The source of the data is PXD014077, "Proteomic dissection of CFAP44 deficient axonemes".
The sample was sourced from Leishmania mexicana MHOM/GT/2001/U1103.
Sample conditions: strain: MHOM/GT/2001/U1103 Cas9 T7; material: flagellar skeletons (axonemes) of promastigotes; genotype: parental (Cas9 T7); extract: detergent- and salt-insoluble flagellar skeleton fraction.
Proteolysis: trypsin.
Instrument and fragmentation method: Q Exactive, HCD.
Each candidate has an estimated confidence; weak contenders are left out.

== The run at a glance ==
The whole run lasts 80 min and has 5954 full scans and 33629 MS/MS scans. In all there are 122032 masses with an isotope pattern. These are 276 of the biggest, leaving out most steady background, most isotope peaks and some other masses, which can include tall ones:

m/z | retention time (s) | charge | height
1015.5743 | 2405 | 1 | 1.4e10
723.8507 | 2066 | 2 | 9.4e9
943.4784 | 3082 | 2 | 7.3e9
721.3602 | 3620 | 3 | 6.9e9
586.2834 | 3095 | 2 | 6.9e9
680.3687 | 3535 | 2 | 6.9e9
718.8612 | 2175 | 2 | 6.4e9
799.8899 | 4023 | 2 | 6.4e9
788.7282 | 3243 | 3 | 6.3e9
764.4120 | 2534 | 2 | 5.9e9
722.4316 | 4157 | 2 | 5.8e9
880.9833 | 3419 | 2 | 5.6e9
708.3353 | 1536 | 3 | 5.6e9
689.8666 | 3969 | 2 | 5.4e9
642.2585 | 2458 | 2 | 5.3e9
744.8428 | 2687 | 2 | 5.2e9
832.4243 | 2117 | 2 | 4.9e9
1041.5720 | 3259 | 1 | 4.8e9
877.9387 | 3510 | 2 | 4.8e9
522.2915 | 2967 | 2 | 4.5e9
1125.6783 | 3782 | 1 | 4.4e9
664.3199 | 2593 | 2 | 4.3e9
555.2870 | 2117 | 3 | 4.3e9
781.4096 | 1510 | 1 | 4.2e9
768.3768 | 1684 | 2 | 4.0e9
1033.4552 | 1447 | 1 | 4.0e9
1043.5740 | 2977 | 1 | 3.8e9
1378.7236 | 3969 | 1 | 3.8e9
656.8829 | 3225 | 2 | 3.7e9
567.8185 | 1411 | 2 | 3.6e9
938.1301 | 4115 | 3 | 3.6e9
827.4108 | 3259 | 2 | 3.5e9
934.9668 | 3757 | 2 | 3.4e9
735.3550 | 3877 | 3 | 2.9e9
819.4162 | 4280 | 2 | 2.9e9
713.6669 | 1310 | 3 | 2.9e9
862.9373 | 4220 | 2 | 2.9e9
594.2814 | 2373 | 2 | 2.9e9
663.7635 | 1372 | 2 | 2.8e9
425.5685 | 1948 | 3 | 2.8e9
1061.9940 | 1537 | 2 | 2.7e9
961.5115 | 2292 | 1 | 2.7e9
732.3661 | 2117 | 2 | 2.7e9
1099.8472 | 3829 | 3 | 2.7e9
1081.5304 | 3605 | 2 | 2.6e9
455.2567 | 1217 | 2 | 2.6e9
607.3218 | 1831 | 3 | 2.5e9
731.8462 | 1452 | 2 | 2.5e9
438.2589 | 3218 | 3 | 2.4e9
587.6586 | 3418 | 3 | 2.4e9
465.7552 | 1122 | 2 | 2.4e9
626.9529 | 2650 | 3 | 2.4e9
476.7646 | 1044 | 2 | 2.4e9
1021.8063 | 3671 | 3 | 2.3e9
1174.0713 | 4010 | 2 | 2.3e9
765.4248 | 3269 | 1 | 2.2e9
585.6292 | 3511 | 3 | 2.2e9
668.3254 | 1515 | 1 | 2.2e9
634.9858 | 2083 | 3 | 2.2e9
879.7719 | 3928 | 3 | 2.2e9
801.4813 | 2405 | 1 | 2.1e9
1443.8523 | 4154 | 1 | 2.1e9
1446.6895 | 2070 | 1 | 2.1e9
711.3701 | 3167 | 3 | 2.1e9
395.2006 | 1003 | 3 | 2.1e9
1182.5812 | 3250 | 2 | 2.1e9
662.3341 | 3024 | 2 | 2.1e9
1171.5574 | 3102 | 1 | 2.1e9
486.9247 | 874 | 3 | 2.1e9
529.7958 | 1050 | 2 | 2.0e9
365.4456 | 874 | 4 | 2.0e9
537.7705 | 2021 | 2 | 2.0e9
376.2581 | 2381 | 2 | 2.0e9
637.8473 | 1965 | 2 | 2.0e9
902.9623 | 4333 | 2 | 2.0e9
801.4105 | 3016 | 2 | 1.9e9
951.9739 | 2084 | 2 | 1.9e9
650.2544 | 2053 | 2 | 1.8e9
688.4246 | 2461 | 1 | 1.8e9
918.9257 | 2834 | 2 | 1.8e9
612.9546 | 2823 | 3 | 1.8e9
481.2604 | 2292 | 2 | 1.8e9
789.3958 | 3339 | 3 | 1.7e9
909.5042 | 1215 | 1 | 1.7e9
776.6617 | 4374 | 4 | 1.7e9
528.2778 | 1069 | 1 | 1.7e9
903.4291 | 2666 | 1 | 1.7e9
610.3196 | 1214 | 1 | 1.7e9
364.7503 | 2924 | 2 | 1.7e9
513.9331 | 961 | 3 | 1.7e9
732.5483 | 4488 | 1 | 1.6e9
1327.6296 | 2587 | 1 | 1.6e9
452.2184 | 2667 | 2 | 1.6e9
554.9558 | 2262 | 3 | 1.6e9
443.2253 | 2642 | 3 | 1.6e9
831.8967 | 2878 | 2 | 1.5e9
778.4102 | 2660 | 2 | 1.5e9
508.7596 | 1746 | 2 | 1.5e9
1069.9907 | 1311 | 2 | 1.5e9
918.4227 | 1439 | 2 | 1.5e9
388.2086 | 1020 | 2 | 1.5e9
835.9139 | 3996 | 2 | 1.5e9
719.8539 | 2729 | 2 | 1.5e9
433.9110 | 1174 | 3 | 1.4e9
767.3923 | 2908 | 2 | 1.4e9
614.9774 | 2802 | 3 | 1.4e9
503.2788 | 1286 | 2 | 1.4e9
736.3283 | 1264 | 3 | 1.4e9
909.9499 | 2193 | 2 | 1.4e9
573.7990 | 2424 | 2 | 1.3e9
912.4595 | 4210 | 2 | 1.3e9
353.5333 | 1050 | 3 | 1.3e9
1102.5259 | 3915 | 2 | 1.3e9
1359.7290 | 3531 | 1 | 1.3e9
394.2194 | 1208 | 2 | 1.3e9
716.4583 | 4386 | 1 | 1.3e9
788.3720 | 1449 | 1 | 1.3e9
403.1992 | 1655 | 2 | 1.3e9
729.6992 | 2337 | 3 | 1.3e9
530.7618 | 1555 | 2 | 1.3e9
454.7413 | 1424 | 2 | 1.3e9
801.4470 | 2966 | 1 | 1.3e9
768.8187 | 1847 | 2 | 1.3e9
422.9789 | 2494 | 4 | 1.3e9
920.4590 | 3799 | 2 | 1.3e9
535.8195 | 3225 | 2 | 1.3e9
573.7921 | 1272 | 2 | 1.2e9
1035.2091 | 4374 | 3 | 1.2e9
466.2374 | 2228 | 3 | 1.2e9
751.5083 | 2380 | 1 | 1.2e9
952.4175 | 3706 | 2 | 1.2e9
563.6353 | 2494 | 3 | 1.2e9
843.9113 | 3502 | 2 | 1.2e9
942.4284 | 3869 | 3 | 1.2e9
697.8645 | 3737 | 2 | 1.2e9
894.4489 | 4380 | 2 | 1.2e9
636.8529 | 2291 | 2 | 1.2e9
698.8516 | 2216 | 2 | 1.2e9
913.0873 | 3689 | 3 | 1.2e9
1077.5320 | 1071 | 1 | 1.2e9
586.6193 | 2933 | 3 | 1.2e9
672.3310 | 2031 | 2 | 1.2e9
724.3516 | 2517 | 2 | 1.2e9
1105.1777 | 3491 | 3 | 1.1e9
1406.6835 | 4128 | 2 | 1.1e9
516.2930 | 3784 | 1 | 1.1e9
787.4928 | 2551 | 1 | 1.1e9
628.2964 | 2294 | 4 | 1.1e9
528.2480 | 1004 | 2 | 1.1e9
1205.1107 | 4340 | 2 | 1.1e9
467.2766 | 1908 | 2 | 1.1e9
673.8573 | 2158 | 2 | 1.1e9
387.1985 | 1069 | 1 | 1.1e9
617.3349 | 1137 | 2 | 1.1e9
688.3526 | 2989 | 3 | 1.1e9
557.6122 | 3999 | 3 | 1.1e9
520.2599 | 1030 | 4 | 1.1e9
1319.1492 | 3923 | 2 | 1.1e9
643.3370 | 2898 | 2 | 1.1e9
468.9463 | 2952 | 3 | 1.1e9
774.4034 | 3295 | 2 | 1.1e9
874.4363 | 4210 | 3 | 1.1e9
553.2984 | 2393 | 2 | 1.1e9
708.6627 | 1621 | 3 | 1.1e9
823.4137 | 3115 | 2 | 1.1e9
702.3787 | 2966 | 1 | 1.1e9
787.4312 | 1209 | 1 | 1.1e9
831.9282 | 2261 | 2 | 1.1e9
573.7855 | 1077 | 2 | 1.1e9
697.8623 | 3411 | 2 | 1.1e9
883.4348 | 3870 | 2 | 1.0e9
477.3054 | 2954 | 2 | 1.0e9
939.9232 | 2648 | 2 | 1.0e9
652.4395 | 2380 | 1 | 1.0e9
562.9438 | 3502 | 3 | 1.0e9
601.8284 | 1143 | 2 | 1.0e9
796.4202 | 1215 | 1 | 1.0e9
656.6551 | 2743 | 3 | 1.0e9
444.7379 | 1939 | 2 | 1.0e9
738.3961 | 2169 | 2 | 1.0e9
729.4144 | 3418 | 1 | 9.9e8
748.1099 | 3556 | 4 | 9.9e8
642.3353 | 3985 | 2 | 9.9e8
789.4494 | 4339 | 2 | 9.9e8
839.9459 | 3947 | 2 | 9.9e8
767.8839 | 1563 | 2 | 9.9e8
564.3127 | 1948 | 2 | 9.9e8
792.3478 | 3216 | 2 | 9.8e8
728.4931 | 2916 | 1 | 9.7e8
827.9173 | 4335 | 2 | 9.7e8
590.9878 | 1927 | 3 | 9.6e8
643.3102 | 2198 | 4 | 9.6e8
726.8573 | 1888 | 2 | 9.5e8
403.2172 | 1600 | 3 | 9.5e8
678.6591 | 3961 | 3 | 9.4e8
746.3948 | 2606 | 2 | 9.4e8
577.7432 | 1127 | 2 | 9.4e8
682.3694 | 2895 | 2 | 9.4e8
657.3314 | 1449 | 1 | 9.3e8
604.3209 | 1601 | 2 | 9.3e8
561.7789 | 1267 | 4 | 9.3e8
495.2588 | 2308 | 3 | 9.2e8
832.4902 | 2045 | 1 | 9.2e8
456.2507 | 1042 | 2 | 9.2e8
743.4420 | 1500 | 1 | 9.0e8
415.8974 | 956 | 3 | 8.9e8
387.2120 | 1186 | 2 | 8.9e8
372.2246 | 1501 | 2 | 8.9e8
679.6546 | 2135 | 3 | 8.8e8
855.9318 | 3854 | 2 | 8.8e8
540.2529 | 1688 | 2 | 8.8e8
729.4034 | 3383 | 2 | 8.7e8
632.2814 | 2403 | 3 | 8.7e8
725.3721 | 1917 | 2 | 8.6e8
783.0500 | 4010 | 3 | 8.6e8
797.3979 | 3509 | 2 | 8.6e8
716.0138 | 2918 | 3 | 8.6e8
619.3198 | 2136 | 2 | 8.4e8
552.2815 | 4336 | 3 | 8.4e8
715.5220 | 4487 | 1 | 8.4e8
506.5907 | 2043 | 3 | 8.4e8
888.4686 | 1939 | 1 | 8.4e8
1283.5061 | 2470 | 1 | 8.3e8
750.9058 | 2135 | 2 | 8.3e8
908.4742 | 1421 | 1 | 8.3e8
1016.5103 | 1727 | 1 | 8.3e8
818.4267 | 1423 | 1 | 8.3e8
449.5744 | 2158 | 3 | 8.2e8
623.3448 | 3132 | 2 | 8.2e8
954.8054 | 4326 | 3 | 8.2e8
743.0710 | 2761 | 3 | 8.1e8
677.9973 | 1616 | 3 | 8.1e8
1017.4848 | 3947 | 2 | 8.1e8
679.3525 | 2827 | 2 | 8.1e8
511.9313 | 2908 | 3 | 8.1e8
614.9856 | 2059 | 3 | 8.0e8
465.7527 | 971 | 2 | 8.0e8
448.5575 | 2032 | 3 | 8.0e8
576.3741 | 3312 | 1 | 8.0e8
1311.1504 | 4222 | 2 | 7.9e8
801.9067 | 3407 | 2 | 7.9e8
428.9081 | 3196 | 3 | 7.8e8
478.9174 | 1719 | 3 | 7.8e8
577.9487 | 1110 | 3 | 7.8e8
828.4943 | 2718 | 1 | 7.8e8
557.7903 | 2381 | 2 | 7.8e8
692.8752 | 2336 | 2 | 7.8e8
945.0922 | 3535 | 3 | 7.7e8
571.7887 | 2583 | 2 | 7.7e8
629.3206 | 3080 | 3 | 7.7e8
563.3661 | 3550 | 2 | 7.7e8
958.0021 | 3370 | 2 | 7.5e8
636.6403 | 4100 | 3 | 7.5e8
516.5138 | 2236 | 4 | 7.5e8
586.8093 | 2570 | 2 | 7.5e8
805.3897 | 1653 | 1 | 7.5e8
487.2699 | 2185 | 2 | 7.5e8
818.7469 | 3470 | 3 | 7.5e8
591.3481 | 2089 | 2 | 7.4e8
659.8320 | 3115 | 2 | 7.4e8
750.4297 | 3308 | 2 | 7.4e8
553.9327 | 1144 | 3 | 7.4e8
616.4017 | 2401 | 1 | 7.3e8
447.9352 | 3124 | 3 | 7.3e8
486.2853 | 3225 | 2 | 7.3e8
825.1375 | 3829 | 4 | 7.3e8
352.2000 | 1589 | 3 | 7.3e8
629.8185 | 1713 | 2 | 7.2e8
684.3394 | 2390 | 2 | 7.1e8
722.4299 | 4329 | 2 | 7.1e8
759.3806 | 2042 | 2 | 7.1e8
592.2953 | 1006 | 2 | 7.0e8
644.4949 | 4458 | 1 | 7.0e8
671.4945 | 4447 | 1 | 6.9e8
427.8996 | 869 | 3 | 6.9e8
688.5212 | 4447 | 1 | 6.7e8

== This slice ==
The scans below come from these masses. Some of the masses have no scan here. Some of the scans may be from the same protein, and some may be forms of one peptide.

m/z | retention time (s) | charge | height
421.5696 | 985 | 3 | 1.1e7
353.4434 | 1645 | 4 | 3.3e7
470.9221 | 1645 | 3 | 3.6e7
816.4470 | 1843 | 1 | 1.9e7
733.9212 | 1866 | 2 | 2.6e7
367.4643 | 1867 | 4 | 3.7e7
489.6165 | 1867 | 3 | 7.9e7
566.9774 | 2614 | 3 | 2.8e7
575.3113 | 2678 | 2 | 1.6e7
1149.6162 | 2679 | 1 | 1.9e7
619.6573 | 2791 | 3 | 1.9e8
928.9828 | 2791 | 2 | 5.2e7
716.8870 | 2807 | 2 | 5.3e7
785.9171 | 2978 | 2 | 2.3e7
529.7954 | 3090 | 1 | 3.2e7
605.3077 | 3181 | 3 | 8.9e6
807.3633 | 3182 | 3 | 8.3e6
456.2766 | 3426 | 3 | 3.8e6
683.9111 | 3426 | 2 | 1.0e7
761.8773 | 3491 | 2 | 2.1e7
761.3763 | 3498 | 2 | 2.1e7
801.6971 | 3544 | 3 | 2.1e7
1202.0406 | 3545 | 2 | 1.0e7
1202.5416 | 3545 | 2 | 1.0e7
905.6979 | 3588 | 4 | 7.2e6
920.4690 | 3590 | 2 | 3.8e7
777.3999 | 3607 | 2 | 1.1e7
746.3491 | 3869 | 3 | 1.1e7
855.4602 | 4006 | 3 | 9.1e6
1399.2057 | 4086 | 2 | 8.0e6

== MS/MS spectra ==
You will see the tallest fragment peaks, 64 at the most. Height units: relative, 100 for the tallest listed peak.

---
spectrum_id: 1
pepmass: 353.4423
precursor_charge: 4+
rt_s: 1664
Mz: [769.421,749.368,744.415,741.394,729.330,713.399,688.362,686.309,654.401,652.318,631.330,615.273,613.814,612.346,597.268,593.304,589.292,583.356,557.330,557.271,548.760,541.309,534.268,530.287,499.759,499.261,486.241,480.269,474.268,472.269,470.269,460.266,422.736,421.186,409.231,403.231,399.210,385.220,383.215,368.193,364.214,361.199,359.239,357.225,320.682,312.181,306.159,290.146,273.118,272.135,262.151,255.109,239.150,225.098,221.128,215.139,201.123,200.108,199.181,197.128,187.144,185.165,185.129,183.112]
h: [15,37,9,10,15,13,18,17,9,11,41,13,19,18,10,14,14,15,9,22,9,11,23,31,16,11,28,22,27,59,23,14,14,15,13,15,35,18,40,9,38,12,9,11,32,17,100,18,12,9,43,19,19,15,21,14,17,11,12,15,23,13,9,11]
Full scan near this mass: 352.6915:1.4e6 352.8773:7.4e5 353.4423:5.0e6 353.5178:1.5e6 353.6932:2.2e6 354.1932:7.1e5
Fragment matches: 262.151 [y2 +SR], 399.210 [y3 +H], 200.108 [y3(2+)], 486.241 [y4 +S], 729.330 [y6 +NE], 499.759 [y8(2+) +RI], 557.271 [y9(2+) +D], 613.814 [y10(2+) +L], 185.129 [b2 +AL], 597.268 [y5-H2O], 548.760 [y9-NH3(2+)]
Candidates, best first:
1. ALLDRINESHSR (confidence 99%)
From: Dynein heavy chain (LMXM_13_1650, E9API9)
Probable co-eluting peptide: SVFTVKPGDAPHR, 4+, precursor 353.44. Ions: 409.231 [y3], 480.269 [y4], 652.318 [y6], 749.368 [y7]

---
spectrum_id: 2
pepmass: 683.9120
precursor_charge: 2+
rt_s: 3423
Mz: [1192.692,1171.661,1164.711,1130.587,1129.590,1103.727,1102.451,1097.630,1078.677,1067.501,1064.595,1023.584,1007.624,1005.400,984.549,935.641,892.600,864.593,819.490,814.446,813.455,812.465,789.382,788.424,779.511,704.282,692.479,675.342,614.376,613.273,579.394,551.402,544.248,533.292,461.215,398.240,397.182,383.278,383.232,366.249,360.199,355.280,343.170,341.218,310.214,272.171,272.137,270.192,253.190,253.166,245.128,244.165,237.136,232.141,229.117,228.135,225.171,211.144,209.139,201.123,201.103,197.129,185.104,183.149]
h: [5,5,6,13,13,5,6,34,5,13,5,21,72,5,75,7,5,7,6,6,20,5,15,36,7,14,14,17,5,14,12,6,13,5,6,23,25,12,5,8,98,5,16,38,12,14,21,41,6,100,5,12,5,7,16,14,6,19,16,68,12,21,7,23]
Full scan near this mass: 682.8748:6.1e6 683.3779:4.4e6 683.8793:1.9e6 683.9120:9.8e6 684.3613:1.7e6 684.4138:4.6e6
Fragment matches: 360.199 [y3 +ANR], 675.342 [y6 +SLD], 788.424 [y7 +L], 984.549 [y9 +PV], 1097.630 [y10 +L], 270.192 [b2 +LR], 383.278 [b3 +L], 579.394 [b5 +PV], 692.479 [b6 +L], 779.511 [b7 +S], 892.600 [b8 +L], 1007.624 [b9 +D], 1078.677 [b10 +A], 1192.692 [b11 +N], 272.137 [y2-NH3], 343.170 [y3-NH3], 253.166 [b2-NH3], 366.249 [b3-NH3], 355.280 [a3], 551.402 [a5], 1164.711 [a11], 183.149 [int. LP-CO], 197.129 [int. PV], 201.123 [int. LS], 211.144 [int. LP], 229.117 [int. LD], 310.214 [int. LPV]
Candidates, best first:
1. LRLPVLSLDANR (confidence 99%)
From: Dynein heavy chain (LMXM_13_1650, E9API9)

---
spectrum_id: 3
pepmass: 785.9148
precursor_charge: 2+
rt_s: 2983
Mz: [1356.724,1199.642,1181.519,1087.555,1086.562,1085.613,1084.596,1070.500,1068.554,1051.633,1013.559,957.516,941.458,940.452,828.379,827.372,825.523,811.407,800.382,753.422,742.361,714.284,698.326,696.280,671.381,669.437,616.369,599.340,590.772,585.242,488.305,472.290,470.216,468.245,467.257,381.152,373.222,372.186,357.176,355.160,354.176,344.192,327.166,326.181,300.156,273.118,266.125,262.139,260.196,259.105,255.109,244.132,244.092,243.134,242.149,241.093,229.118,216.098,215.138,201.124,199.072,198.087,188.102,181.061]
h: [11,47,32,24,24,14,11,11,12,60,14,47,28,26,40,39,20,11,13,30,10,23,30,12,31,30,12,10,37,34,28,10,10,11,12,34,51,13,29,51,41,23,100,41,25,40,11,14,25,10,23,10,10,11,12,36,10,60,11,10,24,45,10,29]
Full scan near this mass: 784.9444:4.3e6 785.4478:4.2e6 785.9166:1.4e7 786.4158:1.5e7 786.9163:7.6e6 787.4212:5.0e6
Fragment matches: 260.196 [y2 +IK], 488.305 [y4 +DL], 616.369 [y5 +Q], 753.422 [y6 +H], 957.516 [y8 +GF], 1086.562 [y9 +E], 1199.642 [y10 +L], 216.098 [b2 +QS], 273.118 [b3 +G], 372.186 [b4 +V], 599.340 [y5-NH3], 1068.554 [y9-H2O], 198.087 [b2-H2O], 199.072 [b2-NH3], 255.109 [b3-H2O], 354.176 [b4-H2O], 355.160 [b4-NH3], 467.257 [b5-H2O], 468.245 [b5-NH3], 800.382 [b8-H2O], 1181.519 [b11-NH3], 590.772 [b11-H2O(2+)], 188.102 [a2], 344.192 [a4], 300.156 [int. LEG], 357.176 [int. QDL], 381.152 [int. HQD], 470.216 [int. GFHQ]
Candidates, best first:
1. QSGVLEGFHQDLIK (confidence 99%)
From: Dynein heavy chain (LMXM_13_1650, E9API9)

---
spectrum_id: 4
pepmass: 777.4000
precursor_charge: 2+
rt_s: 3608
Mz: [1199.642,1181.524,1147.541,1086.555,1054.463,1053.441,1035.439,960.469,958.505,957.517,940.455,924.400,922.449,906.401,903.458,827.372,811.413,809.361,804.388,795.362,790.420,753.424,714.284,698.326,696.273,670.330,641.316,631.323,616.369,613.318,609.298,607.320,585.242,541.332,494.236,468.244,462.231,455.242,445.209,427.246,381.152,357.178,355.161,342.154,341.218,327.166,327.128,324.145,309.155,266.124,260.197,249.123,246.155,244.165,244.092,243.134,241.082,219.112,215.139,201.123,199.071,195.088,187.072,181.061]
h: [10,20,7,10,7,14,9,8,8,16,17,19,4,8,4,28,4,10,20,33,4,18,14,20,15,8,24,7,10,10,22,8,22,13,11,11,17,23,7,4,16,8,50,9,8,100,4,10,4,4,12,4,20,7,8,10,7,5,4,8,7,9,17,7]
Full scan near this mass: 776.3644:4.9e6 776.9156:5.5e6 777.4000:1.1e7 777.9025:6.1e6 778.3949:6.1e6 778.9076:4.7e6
Relative to scan 3, this peptide measures about 17.03 Da lighter. Shared peaks include that scan's y2, y5, y6, y8, y9 and y10. Shifted by that mass: scan 3's b2 to 199.071, b4 to 355.161.
Fragment matches: 260.197 [y2 +IK], 616.369 [y5 +QDL], 753.424 [y6 +H], 957.517 [y8 +GF], 1086.555 [y9 +E], 1199.642 [y10 +L], 199.071 [b2 +[Gln->pyro-Glu]-QS], 355.161 [b4 +GV], 468.244 [b5 +L], 1181.524 [b11], 181.061 [b2-H2O], 327.166 [a4]
Candidates, best first:
1. [Gln->pyro-Glu]-QSGVLEGFHQDLIK (confidence 99%)
From: Dynein heavy chain (LMXM_13_1650, E9API9)

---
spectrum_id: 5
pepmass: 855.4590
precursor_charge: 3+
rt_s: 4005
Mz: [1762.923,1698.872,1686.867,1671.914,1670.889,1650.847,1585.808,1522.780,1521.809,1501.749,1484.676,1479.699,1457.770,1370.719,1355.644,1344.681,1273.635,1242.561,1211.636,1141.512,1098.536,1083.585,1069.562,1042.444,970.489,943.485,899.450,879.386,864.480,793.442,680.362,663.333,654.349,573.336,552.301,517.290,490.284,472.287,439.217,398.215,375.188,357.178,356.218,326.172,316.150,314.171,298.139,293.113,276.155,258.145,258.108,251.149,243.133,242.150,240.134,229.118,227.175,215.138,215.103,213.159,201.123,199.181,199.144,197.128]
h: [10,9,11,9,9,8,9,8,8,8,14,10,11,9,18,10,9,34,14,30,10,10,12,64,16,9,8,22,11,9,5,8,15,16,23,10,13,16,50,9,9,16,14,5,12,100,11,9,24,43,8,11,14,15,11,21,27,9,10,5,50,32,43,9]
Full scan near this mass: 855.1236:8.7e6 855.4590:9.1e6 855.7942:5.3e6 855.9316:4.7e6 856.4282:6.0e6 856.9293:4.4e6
Fragment matches: 276.155 [y2 +EK], 439.217 [y3 +Y], 552.301 [y4 +L], 680.362 [y5 +Q], 793.442 [y6 +L], 864.480 [y7 +A], 1762.923 [y15], 199.144 [b2 +VV], 314.171 [b3 +D], 258.145 [y2-H2O], 663.333 [y5-NH3], 298.139 [int. DLS-H2O], 316.150 [int. DLS], 357.178 [int. GVEA], 375.188 [int. SSTV]
Candidates, best first:
1. VVDLSSTVLQSERGVEALQLYEK selected as M+1 (confidence 85%)
From: Dynein heavy chain (LMXM_13_1650, E9API9)

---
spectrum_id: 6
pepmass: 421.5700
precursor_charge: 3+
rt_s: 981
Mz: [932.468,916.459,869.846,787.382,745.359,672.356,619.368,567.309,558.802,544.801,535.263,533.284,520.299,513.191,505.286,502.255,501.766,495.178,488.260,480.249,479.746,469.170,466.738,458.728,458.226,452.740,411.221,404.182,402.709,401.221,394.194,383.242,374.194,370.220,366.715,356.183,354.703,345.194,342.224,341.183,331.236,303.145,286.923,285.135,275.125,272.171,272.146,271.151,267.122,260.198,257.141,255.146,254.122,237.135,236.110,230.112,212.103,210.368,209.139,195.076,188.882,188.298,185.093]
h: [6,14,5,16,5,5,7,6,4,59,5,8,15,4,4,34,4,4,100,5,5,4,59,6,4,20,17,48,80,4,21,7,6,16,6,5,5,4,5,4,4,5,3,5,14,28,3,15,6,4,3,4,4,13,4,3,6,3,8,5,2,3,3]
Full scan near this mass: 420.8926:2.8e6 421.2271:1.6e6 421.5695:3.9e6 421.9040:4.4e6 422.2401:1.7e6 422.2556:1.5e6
Fragment matches: 260.198 [y2 +LK], 331.236 [y3 +A], 271.151 [b2 +RN], 370.220 [b3 +V], 533.284 [b4 +Y], 345.194 [b5(2+) +R], 402.709 [b6(2+) +D], 932.468 [b7 +Q], 466.738 [b7(2+)], 502.255 [b8(2+) +A], 558.802 [b9(2+) +L], 488.260 [y8-NH3(2+)], 544.801 [y9-H2O(2+)], 254.122 [b2-NH3], 672.356 [b5-NH3], 787.382 [b6-NH3], 394.194 [b6-NH3(2+)], 458.226 [b7-NH3(2+)], 342.224 [a3], 505.286 [a4]
Candidates, best first:
1. RNVYRDQALK (confidence 99%)
From: Dynein heavy chain (LMXM_13_1650, E9API9)

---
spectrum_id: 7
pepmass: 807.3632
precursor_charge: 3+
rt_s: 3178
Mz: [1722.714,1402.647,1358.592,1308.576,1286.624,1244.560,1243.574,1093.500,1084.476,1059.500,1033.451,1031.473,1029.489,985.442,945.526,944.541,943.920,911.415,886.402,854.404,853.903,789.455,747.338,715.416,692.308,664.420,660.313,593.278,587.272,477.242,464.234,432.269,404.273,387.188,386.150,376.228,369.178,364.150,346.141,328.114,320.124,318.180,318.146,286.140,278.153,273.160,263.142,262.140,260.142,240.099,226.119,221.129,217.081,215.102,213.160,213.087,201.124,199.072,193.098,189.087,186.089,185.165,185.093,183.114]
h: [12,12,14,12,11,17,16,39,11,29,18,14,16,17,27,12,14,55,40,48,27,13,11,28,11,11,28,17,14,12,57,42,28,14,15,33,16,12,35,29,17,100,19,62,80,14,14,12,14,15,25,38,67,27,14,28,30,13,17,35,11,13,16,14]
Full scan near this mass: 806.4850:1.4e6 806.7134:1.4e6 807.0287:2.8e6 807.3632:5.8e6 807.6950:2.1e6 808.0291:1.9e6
Fragment matches: 278.153 [y2 +MK], 464.234 [y3 +W], 593.278 [y4 +E], 286.140 [b3 +AVD], 387.188 [b4 +T], 260.142 [y2-H2O], 1029.489 [y8-CH4SO], 369.178 [b4-H2O], 1308.576 [b12-H2O]
Candidates, best first:
1. AVDTFDGFTDRTPM[Oxidation]QQEWMK selected as M+1 (confidence 60%)
2. AVDTFDGFTDRTPM[Oxidation]Q[Deamidated]QEWMK (confidence 15%)
3. AVDTFDGFTDRTPM[Oxidation]QQ[Deamidated]EWMK (confidence 10%)
From: Dynein heavy chain (LMXM_13_1650, E9API9)

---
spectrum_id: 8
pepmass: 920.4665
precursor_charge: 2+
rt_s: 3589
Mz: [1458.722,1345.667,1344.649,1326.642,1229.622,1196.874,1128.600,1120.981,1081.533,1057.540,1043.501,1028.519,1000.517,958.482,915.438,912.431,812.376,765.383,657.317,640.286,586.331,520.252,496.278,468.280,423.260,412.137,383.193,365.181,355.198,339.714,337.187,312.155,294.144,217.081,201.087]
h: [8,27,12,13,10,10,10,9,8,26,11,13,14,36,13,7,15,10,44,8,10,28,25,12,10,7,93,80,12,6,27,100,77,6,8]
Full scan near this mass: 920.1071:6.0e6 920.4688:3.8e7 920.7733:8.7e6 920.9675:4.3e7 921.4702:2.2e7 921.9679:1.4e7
Fragment matches: 520.252 [y4], 657.317 [y5 +H], 958.482 [y8 +STL], 1057.540 [y9 +V], 1128.600 [y10 +A], 1229.622 [y11 +T], 1344.649 [y12 +D], 312.155 [b3 +[Gln->pyro-Glu]-QVT], 383.193 [b4 +A], 496.278 [b5 +I], 640.286 [y5-NH3], 1326.642 [y12-H2O], 294.144 [b3-H2O], 365.181 [b4-H2O], 765.383 [b8-H2O], 355.198 [a4], 468.280 [a5], 217.081 [int. DT], 412.137 [int. HC[Carbamidomethyl]N]
Candidates, best first:
1. [Gln->pyro-Glu]-QVTAIDTAVSTLHC[Carbamidomethyl]NVK (confidence 99%)
From: Dynein heavy chain (LMXM_13_1650, E9API9)

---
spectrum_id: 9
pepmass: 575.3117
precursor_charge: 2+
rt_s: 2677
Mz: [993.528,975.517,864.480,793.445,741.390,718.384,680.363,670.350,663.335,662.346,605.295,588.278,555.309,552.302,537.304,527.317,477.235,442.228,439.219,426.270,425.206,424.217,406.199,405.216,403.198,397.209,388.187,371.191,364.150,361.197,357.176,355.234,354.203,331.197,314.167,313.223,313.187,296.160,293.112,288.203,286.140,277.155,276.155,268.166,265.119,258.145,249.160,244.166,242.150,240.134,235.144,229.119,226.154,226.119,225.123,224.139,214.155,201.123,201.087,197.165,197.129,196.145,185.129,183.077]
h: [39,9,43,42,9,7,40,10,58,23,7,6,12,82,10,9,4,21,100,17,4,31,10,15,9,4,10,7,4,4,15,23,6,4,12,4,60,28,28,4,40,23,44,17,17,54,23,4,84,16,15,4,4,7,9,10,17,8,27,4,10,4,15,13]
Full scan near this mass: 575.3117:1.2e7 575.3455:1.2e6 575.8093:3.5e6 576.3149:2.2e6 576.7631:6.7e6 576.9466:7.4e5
Fragment matches: 276.155 [y2 +EK], 439.219 [y3 +Y], 552.302 [y4 +L], 680.363 [y5 +Q], 793.445 [y6 +L], 864.480 [y7 +A], 993.528 [y8 +E], 286.140 [b3 +GVE], 357.176 [b4 +A], 662.346 [y5-H2O], 663.335 [y5-NH3], 975.517 [y8-H2O], 258.145 [a3], 183.077 [int. EA-H2O], 185.129 [int. AL], 201.087 [int. EA], 201.123 [int. VE-CO], 214.155 [int. LQ-CO], 229.119 [int. VE], 242.150 [int. LQ], 249.160 [int. LY-CO], 265.119 [int. YE-CO], 277.155 [int. LY], 293.112 [int. YE], 313.187 [int. ALQ], 355.234 [int. LQL], 388.187 [int. LYE-H2O], 405.216 [int. QLY], 406.199 [int. LYE], 426.270 [int. ALQL], 442.228 [int. EALQ]
Candidates, best first:
1. GVEALQLYEK (confidence 99%)
From: Dynein heavy chain (LMXM_13_1650, E9API9)

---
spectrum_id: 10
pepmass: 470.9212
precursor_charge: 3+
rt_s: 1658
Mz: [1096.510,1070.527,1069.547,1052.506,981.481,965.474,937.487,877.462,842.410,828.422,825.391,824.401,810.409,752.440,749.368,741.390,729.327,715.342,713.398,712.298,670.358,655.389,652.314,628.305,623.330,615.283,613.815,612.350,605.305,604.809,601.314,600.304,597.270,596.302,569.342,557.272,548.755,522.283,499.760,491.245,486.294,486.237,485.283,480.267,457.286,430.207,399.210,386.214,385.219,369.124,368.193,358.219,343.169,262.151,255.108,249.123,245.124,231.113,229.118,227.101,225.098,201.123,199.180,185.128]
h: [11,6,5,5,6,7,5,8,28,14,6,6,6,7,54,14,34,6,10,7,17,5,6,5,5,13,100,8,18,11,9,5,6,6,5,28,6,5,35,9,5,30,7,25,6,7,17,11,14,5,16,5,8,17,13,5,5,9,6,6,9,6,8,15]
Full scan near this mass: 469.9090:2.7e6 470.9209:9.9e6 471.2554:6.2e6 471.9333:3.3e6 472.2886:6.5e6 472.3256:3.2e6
The same neutral mass as scan 1, at another charge and at about the same time. Recurring here: that scan's b2, y2, y3, y4, y6, y8(2+), y9(2+) and y10(2+).
Fragment matches: 262.151 [y2 +SR], 399.210 [y3 +H], 486.237 [y4 +S], 615.283 [y5 +E], 729.327 [y6 +N], 842.410 [y7 +I], 499.760 [y8(2+) +R], 557.272 [y9(2+) +D], 613.815 [y10(2+) +L], 670.358 [y11(2+) +L], 185.128 [b2 +AL], 569.342 [b5 +LDR], 245.124 [y2-NH3], 597.270 [y5-H2O], 712.298 [y6-NH3], 824.401 [y7-H2O], 825.391 [y7-NH3], 981.481 [y8-NH3], 491.245 [y8-NH3(2+)], 1096.510 [y9-NH3], 548.755 [y9-NH3(2+)], 604.809 [y10-H2O(2+)], 605.305 [y10-NH3(2+)], 201.123 [int. LD-CO], 225.098 [int. SH], 229.118 [int. LD], 385.219 [int. LDR]
Candidates, best first:
1. ALLDRINESHSR (confidence 99%)
From: Dynein heavy chain (LMXM_13_1650, E9API9)
Probable co-eluting peptide: SVFTVKPGDAPHR, 3+, precursor 470.92. Ions: 480.267 [y4], 652.314 [y6], 749.368 [y7], 877.462 [y8]

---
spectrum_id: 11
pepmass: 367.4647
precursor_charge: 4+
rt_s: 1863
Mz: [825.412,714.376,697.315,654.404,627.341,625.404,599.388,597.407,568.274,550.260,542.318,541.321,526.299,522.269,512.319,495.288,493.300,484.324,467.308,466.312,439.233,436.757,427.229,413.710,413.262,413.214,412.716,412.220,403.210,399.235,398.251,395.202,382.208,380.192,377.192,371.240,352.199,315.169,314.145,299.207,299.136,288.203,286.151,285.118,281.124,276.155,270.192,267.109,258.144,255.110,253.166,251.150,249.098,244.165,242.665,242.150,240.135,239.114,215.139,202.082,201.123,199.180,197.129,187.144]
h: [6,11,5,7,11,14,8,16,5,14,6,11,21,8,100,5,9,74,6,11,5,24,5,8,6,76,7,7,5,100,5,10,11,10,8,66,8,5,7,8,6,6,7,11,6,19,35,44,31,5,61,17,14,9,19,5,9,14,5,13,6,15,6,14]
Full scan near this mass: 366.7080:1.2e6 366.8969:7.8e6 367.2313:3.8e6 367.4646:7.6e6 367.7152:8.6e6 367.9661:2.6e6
Fragment matches: 276.155 [y2 +EK], 413.214 [y3 +H], 526.299 [y4 +I], 627.341 [y5 +T], 714.376 [y6 +S], 270.192 [b2 +LR], 399.235 [b3 +E], 512.319 [b4 +L], 625.404 [b5 +L], 258.144 [y2-H2O], 395.202 [y3-H2O], 825.412 [y7-NH3], 412.716 [y7-H2O(2+)], 253.166 [b2-NH3], 382.208 [b3-NH3], 495.288 [b4-NH3], 371.240 [a3], 484.324 [a4], 597.407 [a5], 187.144 [int. TI-CO], 197.129 [int. TI-H2O], 215.139 [int. TI], 239.114 [int. HE-CO], 242.150 [int. LQ], 249.098 [int. HE-H2O], 251.150 [int. IH], 267.109 [int. HE], 286.151 [int. RE], 352.199 [int. TIH], 380.192 [int. IHE], 439.233 [int. STIH]
Candidates, best first:
1. LRELLQSTIHEK (confidence 99%)
From: Dynein heavy chain (LMXM_13_1650, E9API9)

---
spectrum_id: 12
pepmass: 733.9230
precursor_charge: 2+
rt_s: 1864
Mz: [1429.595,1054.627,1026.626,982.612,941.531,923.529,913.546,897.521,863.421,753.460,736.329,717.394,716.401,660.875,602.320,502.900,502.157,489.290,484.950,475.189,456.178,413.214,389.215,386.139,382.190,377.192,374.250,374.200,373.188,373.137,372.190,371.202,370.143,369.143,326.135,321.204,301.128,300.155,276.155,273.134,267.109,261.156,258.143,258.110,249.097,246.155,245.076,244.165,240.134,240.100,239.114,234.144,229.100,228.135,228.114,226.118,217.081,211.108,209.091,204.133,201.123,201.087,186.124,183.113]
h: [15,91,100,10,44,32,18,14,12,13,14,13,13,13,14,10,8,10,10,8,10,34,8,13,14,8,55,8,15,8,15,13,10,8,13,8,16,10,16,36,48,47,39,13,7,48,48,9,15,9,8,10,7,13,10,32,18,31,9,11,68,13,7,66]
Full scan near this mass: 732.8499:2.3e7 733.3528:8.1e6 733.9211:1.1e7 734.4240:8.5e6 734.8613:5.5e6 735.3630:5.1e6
Fragment matches: 276.155 [y2 +EK], 413.214 [y3 +H], 753.460 [b6], 941.531 [b8 +ST], 1054.627 [b9 +I], 660.875 [b11(2+) +HE], 258.143 [y2-H2O], 923.529 [b8-H2O], 913.546 [a8], 1026.626 [a9]
Candidates, best first:
1. LRELLQSTIHEK (confidence 90%)
From: Dynein heavy chain (LMXM_13_1650, E9API9)

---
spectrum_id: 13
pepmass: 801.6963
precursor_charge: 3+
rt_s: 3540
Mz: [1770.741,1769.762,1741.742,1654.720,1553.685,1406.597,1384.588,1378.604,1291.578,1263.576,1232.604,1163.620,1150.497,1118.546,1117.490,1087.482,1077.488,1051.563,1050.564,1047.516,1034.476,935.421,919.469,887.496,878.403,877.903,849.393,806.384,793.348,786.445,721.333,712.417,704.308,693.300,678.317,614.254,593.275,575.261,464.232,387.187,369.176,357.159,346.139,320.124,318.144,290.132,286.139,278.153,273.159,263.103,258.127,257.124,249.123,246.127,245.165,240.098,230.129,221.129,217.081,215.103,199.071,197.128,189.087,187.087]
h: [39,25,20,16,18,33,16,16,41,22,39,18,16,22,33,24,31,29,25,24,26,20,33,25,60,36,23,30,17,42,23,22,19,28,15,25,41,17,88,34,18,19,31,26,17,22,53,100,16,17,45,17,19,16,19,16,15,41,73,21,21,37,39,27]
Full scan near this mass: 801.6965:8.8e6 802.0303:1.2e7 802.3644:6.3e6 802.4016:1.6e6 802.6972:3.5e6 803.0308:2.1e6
Fragment matches: 278.153 [y2 +MK], 464.232 [y3 +W], 593.275 [y4 +E], 721.333 [y5 +Q], 849.393 [y6 +Q], 1077.488 [y8 +PM], 877.903 [y14(2+)], 935.421 [y15(2+) +D], 286.139 [b3 +AVD], 387.187 [b4 +T], 575.261 [y4-H2O], 704.308 [y5-NH3], 369.176 [b4-H2O], 320.124 [int. FDG], 357.159 [int. PMQ], 878.403 [y14(2+) isotope]
Candidates, best first:
1. AVDTFDGFTDRTPMQQEWMK (confidence 99%)
From: Dynein heavy chain (LMXM_13_1650, E9API9)

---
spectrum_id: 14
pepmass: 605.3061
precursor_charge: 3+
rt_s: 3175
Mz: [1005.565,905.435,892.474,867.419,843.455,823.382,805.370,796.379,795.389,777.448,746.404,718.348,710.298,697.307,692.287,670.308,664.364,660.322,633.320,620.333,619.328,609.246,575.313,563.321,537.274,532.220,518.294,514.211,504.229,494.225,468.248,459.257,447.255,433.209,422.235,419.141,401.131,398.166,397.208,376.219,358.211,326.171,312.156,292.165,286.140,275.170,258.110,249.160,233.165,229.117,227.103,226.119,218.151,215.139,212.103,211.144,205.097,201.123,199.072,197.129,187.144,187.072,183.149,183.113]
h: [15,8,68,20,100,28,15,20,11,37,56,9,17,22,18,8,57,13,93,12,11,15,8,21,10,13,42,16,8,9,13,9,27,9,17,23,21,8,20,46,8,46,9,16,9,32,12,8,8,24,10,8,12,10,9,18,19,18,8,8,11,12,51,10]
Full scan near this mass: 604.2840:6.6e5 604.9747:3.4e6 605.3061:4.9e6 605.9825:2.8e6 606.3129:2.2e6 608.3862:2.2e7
Fragment matches: 218.151 [y2 +AK], 275.170 [y3 +G], 376.219 [y4 +T], 447.255 [y5 +A], 518.294 [y6 +A], 633.320 [y7 +D], 746.404 [y8 +L], 843.455 [y9 +P], 422.235 [y9(2+)], 292.165 [b2 +YK], 494.225 [b4 +SD], 609.246 [b5 +D], 710.298 [b6 +T], 823.382 [b7 +L], 201.123 [y2-NH3], 358.211 [y4-H2O], 692.287 [b6-H2O], 805.370 [b7-H2O], 795.389 [a7], 183.149 [int. PL-CO], 187.072 [int. DA], 187.144 [int. TL-CO], 197.129 [int. TL-H2O], 211.144 [int. PL], 215.139 [int. TL], 229.117 [int. LD], 258.110 [int. DAA], 326.171 [int. PLD], 397.208 [int. PLDA], 419.141 [int. SDDT], 459.257 [int. TLFP], 468.248 [int. PLDAA]
Candidates, best first:
1. YKSDDTLFPLDAATGAK selected as M+1 (confidence 99%)
From: Dynein heavy chain (LMXM_13_1650, E9API9)

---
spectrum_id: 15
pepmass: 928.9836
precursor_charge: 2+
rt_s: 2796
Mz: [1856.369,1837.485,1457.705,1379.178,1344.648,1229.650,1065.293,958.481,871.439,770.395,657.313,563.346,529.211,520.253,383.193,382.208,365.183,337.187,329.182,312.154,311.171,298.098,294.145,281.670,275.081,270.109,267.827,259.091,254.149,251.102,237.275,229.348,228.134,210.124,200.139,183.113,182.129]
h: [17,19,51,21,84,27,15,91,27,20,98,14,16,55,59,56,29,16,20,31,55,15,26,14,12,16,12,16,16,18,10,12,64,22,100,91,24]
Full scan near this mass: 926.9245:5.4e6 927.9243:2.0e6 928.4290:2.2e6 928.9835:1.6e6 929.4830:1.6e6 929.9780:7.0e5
Relative to scan 8, this peptide measures about 17.03 Da heavier. Shared peaks include that scan's y4, y5, y8 and y12. Moved by the same mass: that scan's b3 to 329.182.
Fragment matches: 520.253 [y4], 657.313 [y5 +H], 770.395 [y6 +L], 871.439 [y7 +T], 958.481 [y8 +S], 1344.648 [y12], 228.134 [b2 +QV], 329.182 [b3 +T], 210.124 [b2-H2O], 311.171 [b3-H2O], 312.154 [b3-NH3], 382.208 [b4-H2O], 383.193 [b4-NH3], 200.139 [a2], 275.081 [int. C[Carbamidomethyl]N], 298.098 [int. HC[Carbamidomethyl]]
Candidates, best first:
1. QVTAIDTAVSTLHC[Carbamidomethyl]NVK (confidence 99%)
From: Dynein heavy chain (LMXM_13_1650, E9API9)

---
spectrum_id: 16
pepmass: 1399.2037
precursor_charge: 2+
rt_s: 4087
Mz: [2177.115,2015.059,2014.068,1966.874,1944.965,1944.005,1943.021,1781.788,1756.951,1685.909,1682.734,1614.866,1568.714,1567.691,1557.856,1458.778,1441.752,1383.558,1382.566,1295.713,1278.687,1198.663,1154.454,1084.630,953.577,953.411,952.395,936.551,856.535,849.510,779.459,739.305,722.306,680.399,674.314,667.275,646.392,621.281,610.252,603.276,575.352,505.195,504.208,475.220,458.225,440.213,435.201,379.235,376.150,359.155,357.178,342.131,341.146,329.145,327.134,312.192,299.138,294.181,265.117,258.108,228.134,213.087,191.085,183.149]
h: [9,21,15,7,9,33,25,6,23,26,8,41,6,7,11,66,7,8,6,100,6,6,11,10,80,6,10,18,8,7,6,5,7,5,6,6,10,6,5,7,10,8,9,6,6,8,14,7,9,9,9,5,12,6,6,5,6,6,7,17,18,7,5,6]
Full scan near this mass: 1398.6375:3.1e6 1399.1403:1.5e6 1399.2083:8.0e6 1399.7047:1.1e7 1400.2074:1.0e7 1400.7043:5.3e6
Fragment matches: 575.352 [y5], 646.392 [y6 +A], 856.535 [y8 +PL], 953.577 [y9 +P], 1084.630 [y10 +M], 1198.663 [y11 +N], 1295.713 [y12 +P], 1458.778 [y13 +Y], 1557.856 [y14 +V], 1614.866 [y15 +G], 1685.909 [y16 +A], 1756.951 [y17 +A], 1943.021 [y19 +GE], 2014.068 [y20 +A], 2177.115 [y21 +Y], 228.134 [b2 +VQ], 357.178 [b3 +E], 458.225 [b4 +T], 621.281 [b5 +Y], 936.551 [y9-NH3], 1278.687 [y12-NH3], 1441.752 [y13-NH3], 440.213 [b4-H2O], 603.276 [b5-H2O], 258.108 [int. QE], 265.117 [int. TY], 299.138 [int. YY-CO], 327.134 [int. YY], 329.145 [int. AGEA], 341.146 [int. QET-H2O], 359.155 [int. QET], 379.235 [int. PPLA], 2015.059 [y20 isotope]
Candidates, best first:
1. VQETYYAGEAAGVYPNMPPLASTIVR (confidence 99%)
From: Dynein heavy chain (LMXM_13_1650, E9API9)

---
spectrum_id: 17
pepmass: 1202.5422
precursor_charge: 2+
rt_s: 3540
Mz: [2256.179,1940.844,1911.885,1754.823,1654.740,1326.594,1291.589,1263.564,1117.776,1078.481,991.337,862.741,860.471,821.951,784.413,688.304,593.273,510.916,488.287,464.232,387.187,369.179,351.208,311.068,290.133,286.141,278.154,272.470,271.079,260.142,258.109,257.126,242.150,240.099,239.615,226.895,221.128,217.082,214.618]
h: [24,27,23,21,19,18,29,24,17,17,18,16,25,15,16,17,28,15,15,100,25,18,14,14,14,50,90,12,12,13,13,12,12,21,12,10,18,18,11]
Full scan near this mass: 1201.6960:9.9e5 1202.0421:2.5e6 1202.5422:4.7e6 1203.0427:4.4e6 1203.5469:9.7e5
Fragment matches: 278.154 [y2 +MK], 464.232 [y3 +W], 593.273 [y4 +E], 286.141 [b3 +AVD], 387.187 [b4 +T], 1326.594 [b12], 260.142 [y2-H2O], 369.179 [b4-H2O], 217.082 [int. DT], 240.099 [int. QE-H2O], 257.126 [int. QQ], 258.109 [int. QE]
Candidates, best first:
1. AVDTFDGFTDRTPMQQEWMK selected as M+1 (confidence 90%)
From: Dynein heavy chain (LMXM_13_1650, E9API9)

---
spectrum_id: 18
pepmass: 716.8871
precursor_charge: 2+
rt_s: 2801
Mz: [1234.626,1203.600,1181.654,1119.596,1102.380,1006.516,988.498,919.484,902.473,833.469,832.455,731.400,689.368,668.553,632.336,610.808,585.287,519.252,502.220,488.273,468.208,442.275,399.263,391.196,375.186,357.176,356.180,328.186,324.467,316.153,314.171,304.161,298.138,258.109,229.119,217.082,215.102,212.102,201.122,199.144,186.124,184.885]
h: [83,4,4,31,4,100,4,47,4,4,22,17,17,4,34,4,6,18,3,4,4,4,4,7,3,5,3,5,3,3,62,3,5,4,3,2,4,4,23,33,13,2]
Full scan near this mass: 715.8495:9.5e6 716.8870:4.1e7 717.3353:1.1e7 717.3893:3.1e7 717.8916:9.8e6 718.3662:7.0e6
Fragment matches: 304.161 [y2 +ER], 391.196 [y3 +S], 519.252 [y4 +Q], 632.336 [y5 +L], 731.400 [y6 +V], 832.455 [y7 +T], 919.484 [y8 +S], 1006.516 [y9 +S], 1119.596 [y10 +L], 1234.626 [y11 +D], 199.144 [b2 +VV], 314.171 [b3 +D], 502.220 [y4-NH3], 988.498 [y9-H2O], 201.122 [int. LS], 215.102 [int. VD], 217.082 [int. SE], 229.119 [int. DL], 298.138 [int. DLS-H2O], 316.153 [int. DLS], 328.186 [int. VDL], 375.186 [int. SSTV]
Candidates, best first:
1. VVDLSSTVLQSER (confidence 99%)
From: Dynein heavy chain (LMXM_13_1650, E9API9)

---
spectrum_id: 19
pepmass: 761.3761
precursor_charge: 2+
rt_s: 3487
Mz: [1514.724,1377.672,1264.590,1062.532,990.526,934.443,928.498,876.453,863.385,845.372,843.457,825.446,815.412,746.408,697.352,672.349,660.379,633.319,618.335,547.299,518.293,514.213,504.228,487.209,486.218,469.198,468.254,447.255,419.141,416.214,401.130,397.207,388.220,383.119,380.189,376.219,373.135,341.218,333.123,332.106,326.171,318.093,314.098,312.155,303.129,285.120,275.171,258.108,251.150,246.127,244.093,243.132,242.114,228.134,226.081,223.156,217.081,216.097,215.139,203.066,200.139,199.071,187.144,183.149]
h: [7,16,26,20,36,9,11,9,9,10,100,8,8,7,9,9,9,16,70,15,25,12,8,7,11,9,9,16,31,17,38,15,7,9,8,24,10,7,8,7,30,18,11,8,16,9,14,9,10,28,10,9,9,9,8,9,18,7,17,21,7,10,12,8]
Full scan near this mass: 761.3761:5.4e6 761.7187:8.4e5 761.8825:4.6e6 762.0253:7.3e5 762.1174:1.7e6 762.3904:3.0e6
Fragment matches: 275.171 [y3 +GAK], 376.219 [y4 +T], 447.255 [y5 +A], 518.293 [y6 +A], 633.319 [y7 +D], 746.408 [y8 +L], 843.457 [y9 +P], 990.526 [y10 +F], 203.066 [b2 +SD], 318.093 [b3 +D], 419.141 [b4 +T], 200.139 [y2-H2O], 825.446 [y9-H2O], 401.130 [b4-H2O], 514.213 [b5-H2O], 258.108 [int. DAA], 314.098 [int. DDT-H2O], 326.171 [int. PLD], 332.106 [int. DDT], 397.207 [int. PLDA]
Candidates, best first:
1. SDDTLFPLDAATGAK (confidence 99%)
From: Dynein heavy chain (LMXM_13_1650, E9API9)
Probable co-eluting peptide: TAC[Carbamidomethyl]LENEELVQELHISDWSETQRQK, 4+, precursor 761.62. Ions: 333.123 [b3], 660.379 [y5], 876.453 [y7], 1062.532 [y8], 1264.590 [y10], 1377.672 [y11], 1514.724 [y12]

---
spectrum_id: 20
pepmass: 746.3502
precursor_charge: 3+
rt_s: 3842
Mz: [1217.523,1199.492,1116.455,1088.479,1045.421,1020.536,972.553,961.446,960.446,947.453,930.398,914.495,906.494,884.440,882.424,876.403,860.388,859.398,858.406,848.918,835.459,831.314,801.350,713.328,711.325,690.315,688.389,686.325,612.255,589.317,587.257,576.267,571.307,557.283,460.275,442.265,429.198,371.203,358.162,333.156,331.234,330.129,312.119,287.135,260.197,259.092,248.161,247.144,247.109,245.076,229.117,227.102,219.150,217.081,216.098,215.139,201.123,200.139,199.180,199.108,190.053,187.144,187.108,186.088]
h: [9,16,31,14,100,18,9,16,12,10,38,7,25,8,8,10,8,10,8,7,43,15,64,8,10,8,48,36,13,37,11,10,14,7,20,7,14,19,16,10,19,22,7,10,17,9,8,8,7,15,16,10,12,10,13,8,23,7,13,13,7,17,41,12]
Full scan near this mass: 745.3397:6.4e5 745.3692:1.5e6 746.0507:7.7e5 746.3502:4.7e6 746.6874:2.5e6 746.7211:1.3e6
Fragment matches: 260.197 [y2 +LK], 331.234 [y3 +A], 460.275 [y4 +E], 589.317 [y5 +E], 688.389 [y6 +V], 835.459 [y7 +F], 906.494 [y8 +A], 1020.536 [y9 +N], 371.203 [b3 +DVR], 557.283 [b4 +W], 686.325 [b5 +E], 801.350 [b6 +D], 930.398 [b7 +E], 1045.421 [b8 +D], 1116.455 [b9 +A], 442.265 [y4-H2O], 571.307 [y5-H2O], 1199.492 [b10-H2O], 187.108 [a2], 186.088 [int. NA], 201.123 [int. VE-CO], 216.098 [int. TN], 217.081 [int. ED-CO], 219.150 [int. FV-CO], 229.117 [int. VE], 245.076 [int. ED], 247.144 [int. FV], 259.092 [int. EE], 287.135 [int. ATN], 312.119 [int. EEA-H2O], 330.129 [int. EEA], 333.156 [int. NAF], 358.162 [int. VEE], 429.198 [int. VEEA], 587.257 [int. RWED]
Candidates, best first:
1. DVRWEDEDATNAFVEEALK (confidence 99%)
From: Dynein heavy chain (LMXM_13_1650, E9API9)

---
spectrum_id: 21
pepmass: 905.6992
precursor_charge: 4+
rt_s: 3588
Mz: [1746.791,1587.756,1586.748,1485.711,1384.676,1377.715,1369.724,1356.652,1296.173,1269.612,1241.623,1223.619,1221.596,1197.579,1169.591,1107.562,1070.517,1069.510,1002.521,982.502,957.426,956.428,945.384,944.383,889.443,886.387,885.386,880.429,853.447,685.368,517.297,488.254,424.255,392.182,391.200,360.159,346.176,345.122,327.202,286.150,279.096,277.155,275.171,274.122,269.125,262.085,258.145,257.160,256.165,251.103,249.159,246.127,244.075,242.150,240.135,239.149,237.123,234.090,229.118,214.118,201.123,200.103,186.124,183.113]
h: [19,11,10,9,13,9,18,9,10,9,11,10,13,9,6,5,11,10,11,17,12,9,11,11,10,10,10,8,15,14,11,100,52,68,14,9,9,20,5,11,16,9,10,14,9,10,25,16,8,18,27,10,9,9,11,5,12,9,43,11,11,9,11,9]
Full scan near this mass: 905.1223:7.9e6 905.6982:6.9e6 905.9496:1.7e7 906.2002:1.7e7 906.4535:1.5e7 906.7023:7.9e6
Fragment matches: 275.171 [y2 +QK], 517.297 [y4 +EL], 1369.724 [y11], 685.368 [y11(2+)], 229.118 [b2 +LD], 392.182 [b3 +Y], 257.160 [y2-H2O], 258.145 [y2-NH3], 1485.711 [b25-H2O(2+)], 201.123 [a2]
Candidates, best first:
1. LDYLC[Carbamidomethyl]TTYNNLSSSLRPHDERPLIEDELQK (confidence 60%)
From: Dynein heavy chain (LMXM_13_1650, E9API9), if the peptide is right

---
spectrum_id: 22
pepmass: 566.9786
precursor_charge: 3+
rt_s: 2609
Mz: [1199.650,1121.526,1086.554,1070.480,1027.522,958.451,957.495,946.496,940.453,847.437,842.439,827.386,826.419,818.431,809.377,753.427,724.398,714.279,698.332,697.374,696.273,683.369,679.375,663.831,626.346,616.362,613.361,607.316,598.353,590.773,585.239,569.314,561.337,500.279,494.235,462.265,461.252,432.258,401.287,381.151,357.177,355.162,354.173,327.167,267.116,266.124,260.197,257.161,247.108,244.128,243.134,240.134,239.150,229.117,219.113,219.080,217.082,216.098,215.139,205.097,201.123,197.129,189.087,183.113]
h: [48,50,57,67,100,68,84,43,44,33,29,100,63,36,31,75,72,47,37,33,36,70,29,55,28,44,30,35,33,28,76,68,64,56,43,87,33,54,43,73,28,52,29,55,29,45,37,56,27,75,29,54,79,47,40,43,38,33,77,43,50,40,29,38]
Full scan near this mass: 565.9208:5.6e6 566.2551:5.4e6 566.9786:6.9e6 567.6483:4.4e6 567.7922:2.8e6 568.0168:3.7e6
Against scan 3, the neutral mass is about 128.10 Da heavier. Shared peaks include scan 3's y2, y5, y6, y9 and y10. Moved by the same mass: scan 3's b4 to 500.279 (b5 here).
Fragment matches: 260.197 [y2 +IK], 616.362 [y5 +QDL], 753.427 [y6 +H], 1086.554 [y9 +EGF], 1199.650 [y10 +L], 257.161 [b2 +KQ], 500.279 [b5 +SGV], 613.361 [b6 +L], 946.496 [b9 +EGF], 663.831 [b12(2+) +HQD], 598.353 [y5-H2O], 239.150 [b2-H2O], 240.134 [b2-NH3], 327.167 [b3-NH3], 724.398 [b7-H2O], 244.128 [int. SGV], 357.177 [int. QDL], 381.151 [int. HQD], 494.235 [int. HQDL]
Candidates, best first:
1. KQSGVLEGFHQDLIK (confidence 99%)
From: Dynein heavy chain (LMXM_13_1650, E9API9)
Probable co-eluting peptide: LDMSEYMEQHSVAR, 3+, precursor 565.92. Ions: 229.117 [b2], 432.258 [y4], 569.314 [y5], 697.374 [y6], 826.419 [y7]

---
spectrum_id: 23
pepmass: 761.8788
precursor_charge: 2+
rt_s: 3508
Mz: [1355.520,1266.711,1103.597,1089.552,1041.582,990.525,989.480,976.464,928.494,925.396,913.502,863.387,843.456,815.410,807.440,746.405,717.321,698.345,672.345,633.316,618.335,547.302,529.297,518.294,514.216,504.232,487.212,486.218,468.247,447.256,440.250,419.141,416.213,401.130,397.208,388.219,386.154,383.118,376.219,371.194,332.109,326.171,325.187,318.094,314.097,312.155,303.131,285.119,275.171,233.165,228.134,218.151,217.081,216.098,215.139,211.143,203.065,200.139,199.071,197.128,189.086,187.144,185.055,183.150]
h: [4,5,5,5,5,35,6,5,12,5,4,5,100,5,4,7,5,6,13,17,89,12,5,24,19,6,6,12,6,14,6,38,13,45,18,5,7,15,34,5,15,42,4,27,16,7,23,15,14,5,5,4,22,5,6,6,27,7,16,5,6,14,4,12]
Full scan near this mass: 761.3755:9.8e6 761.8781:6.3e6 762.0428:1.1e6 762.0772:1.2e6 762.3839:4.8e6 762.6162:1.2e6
Fragment matches: 218.151 [y2 +AK], 275.171 [y3 +G], 376.219 [y4 +T], 447.256 [y5 +A], 518.294 [y6 +A], 633.316 [y7 +D], 746.405 [y8 +L], 843.456 [y9 +P], 990.525 [y10 +F], 203.065 [b2 +SD], 318.094 [b3 +D], 419.141 [b4 +T], 200.139 [y2-H2O], 185.055 [b2-H2O], 401.130 [b4-H2O], 514.216 [b5-H2O], 183.150 [int. PL-CO], 187.144 [int. TL-CO], 189.086 [int. DT-CO], 197.128 [int. TL-H2O], 199.071 [int. DT-H2O], 211.143 [int. PL], 215.139 [int. TL], 217.081 [int. DT], 314.097 [int. DDT-H2O], 326.171 [int. PLD], 332.109 [int. DDT], 371.194 [int. LDAA], 397.208 [int. PLDA], 468.247 [int. PLDAA]
Candidates, best first:
1. SDDTLFPLDAATGAK selected as M+1 (confidence 99%)
From: Dynein heavy chain (LMXM_13_1650, E9API9)

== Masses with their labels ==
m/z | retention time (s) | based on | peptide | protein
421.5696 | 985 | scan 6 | RNVYRDQALK | Dynein heavy chain (E9API9)
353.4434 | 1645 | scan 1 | ALLDRINESHSR | Dynein heavy chain (E9API9)
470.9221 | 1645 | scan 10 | ALLDRINESHSR | Dynein heavy chain (E9API9)
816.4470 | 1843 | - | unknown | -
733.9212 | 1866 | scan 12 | LRELLQSTIHEK | Dynein heavy chain (E9API9)
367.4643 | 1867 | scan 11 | LRELLQSTIHEK | Dynein heavy chain (E9API9)
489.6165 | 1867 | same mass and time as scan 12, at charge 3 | LRELLQSTIHEK | Dynein heavy chain (E9API9)
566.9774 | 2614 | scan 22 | KQSGVLEGFHQDLIK | Dynein heavy chain (E9API9)
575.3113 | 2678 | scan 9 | GVEALQLYEK | Dynein heavy chain (E9API9)
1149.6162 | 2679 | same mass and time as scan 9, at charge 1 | GVEALQLYEK | Dynein heavy chain (E9API9)
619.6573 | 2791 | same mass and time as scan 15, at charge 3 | QVTAIDTAVSTLHC[Carbamidomethyl]NVK | Dynein heavy chain (E9API9)
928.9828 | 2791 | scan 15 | QVTAIDTAVSTLHC[Carbamidomethyl]NVK | Dynein heavy chain (E9API9)
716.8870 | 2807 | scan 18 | VVDLSSTVLQSER | Dynein heavy chain (E9API9)
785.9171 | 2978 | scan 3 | QSGVLEGFHQDLIK | Dynein heavy chain (E9API9)
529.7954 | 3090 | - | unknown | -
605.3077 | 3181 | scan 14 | YKSDDTLFPLDAATGAK selected as M+1 | Dynein heavy chain (E9API9)
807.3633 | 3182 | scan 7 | AVDTFDGFTDRTPM[Oxidation]QQEWMK selected as M+1 (uncertain) | Dynein heavy chain (E9API9)
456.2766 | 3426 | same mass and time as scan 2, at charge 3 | LRLPVLSLDANR | Dynein heavy chain (E9API9)
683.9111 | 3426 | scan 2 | LRLPVLSLDANR | Dynein heavy chain (E9API9)
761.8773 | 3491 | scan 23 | SDDTLFPLDAATGAK selected as M+1 | Dynein heavy chain (E9API9)
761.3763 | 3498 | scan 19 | SDDTLFPLDAATGAK | Dynein heavy chain (E9API9)
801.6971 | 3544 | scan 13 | AVDTFDGFTDRTPMQQEWMK | Dynein heavy chain (E9API9)
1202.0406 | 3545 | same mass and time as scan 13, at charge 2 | AVDTFDGFTDRTPMQQEWMK | Dynein heavy chain (E9API9)
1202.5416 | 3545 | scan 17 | AVDTFDGFTDRTPMQQEWMK selected as M+1 | Dynein heavy chain (E9API9)
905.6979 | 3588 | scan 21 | LDYLC[Carbamidomethyl]TTYNNLSSSLRPHDERPLIEDELQK (uncertain) | Dynein heavy chain (E9API9), if the peptide is right
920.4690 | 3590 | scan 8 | [Gln->pyro-Glu]-QVTAIDTAVSTLHC[Carbamidomethyl]NVK | Dynein heavy chain (E9API9)
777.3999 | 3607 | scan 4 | [Gln->pyro-Glu]-QSGVLEGFHQDLIK | Dynein heavy chain (E9API9)
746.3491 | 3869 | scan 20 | DVRWEDEDATNAFVEEALK | Dynein heavy chain (E9API9)
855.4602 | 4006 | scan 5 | VVDLSSTVLQSERGVEALQLYEK selected as M+1 | Dynein heavy chain (E9API9)
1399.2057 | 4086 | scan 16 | VQETYYAGEAAGVYPNMPPLASTIVR | Dynein heavy chain (E9API9)

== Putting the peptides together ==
- Scans 1, 2, 3, 4, 5, 6, 7, 8, 9, 10, 11, 12, 13, 14, 15, 16, 17, 18, 19, 20, 22 and 23: 15 peptides of Dynein heavy chain (LMXM_13_1650, E9API9). These scans cover residues 529-589, 592-638, 654-665, 712-721, 762-797 and 806-822 of its 4667 residues. Scan 21 may belong here too.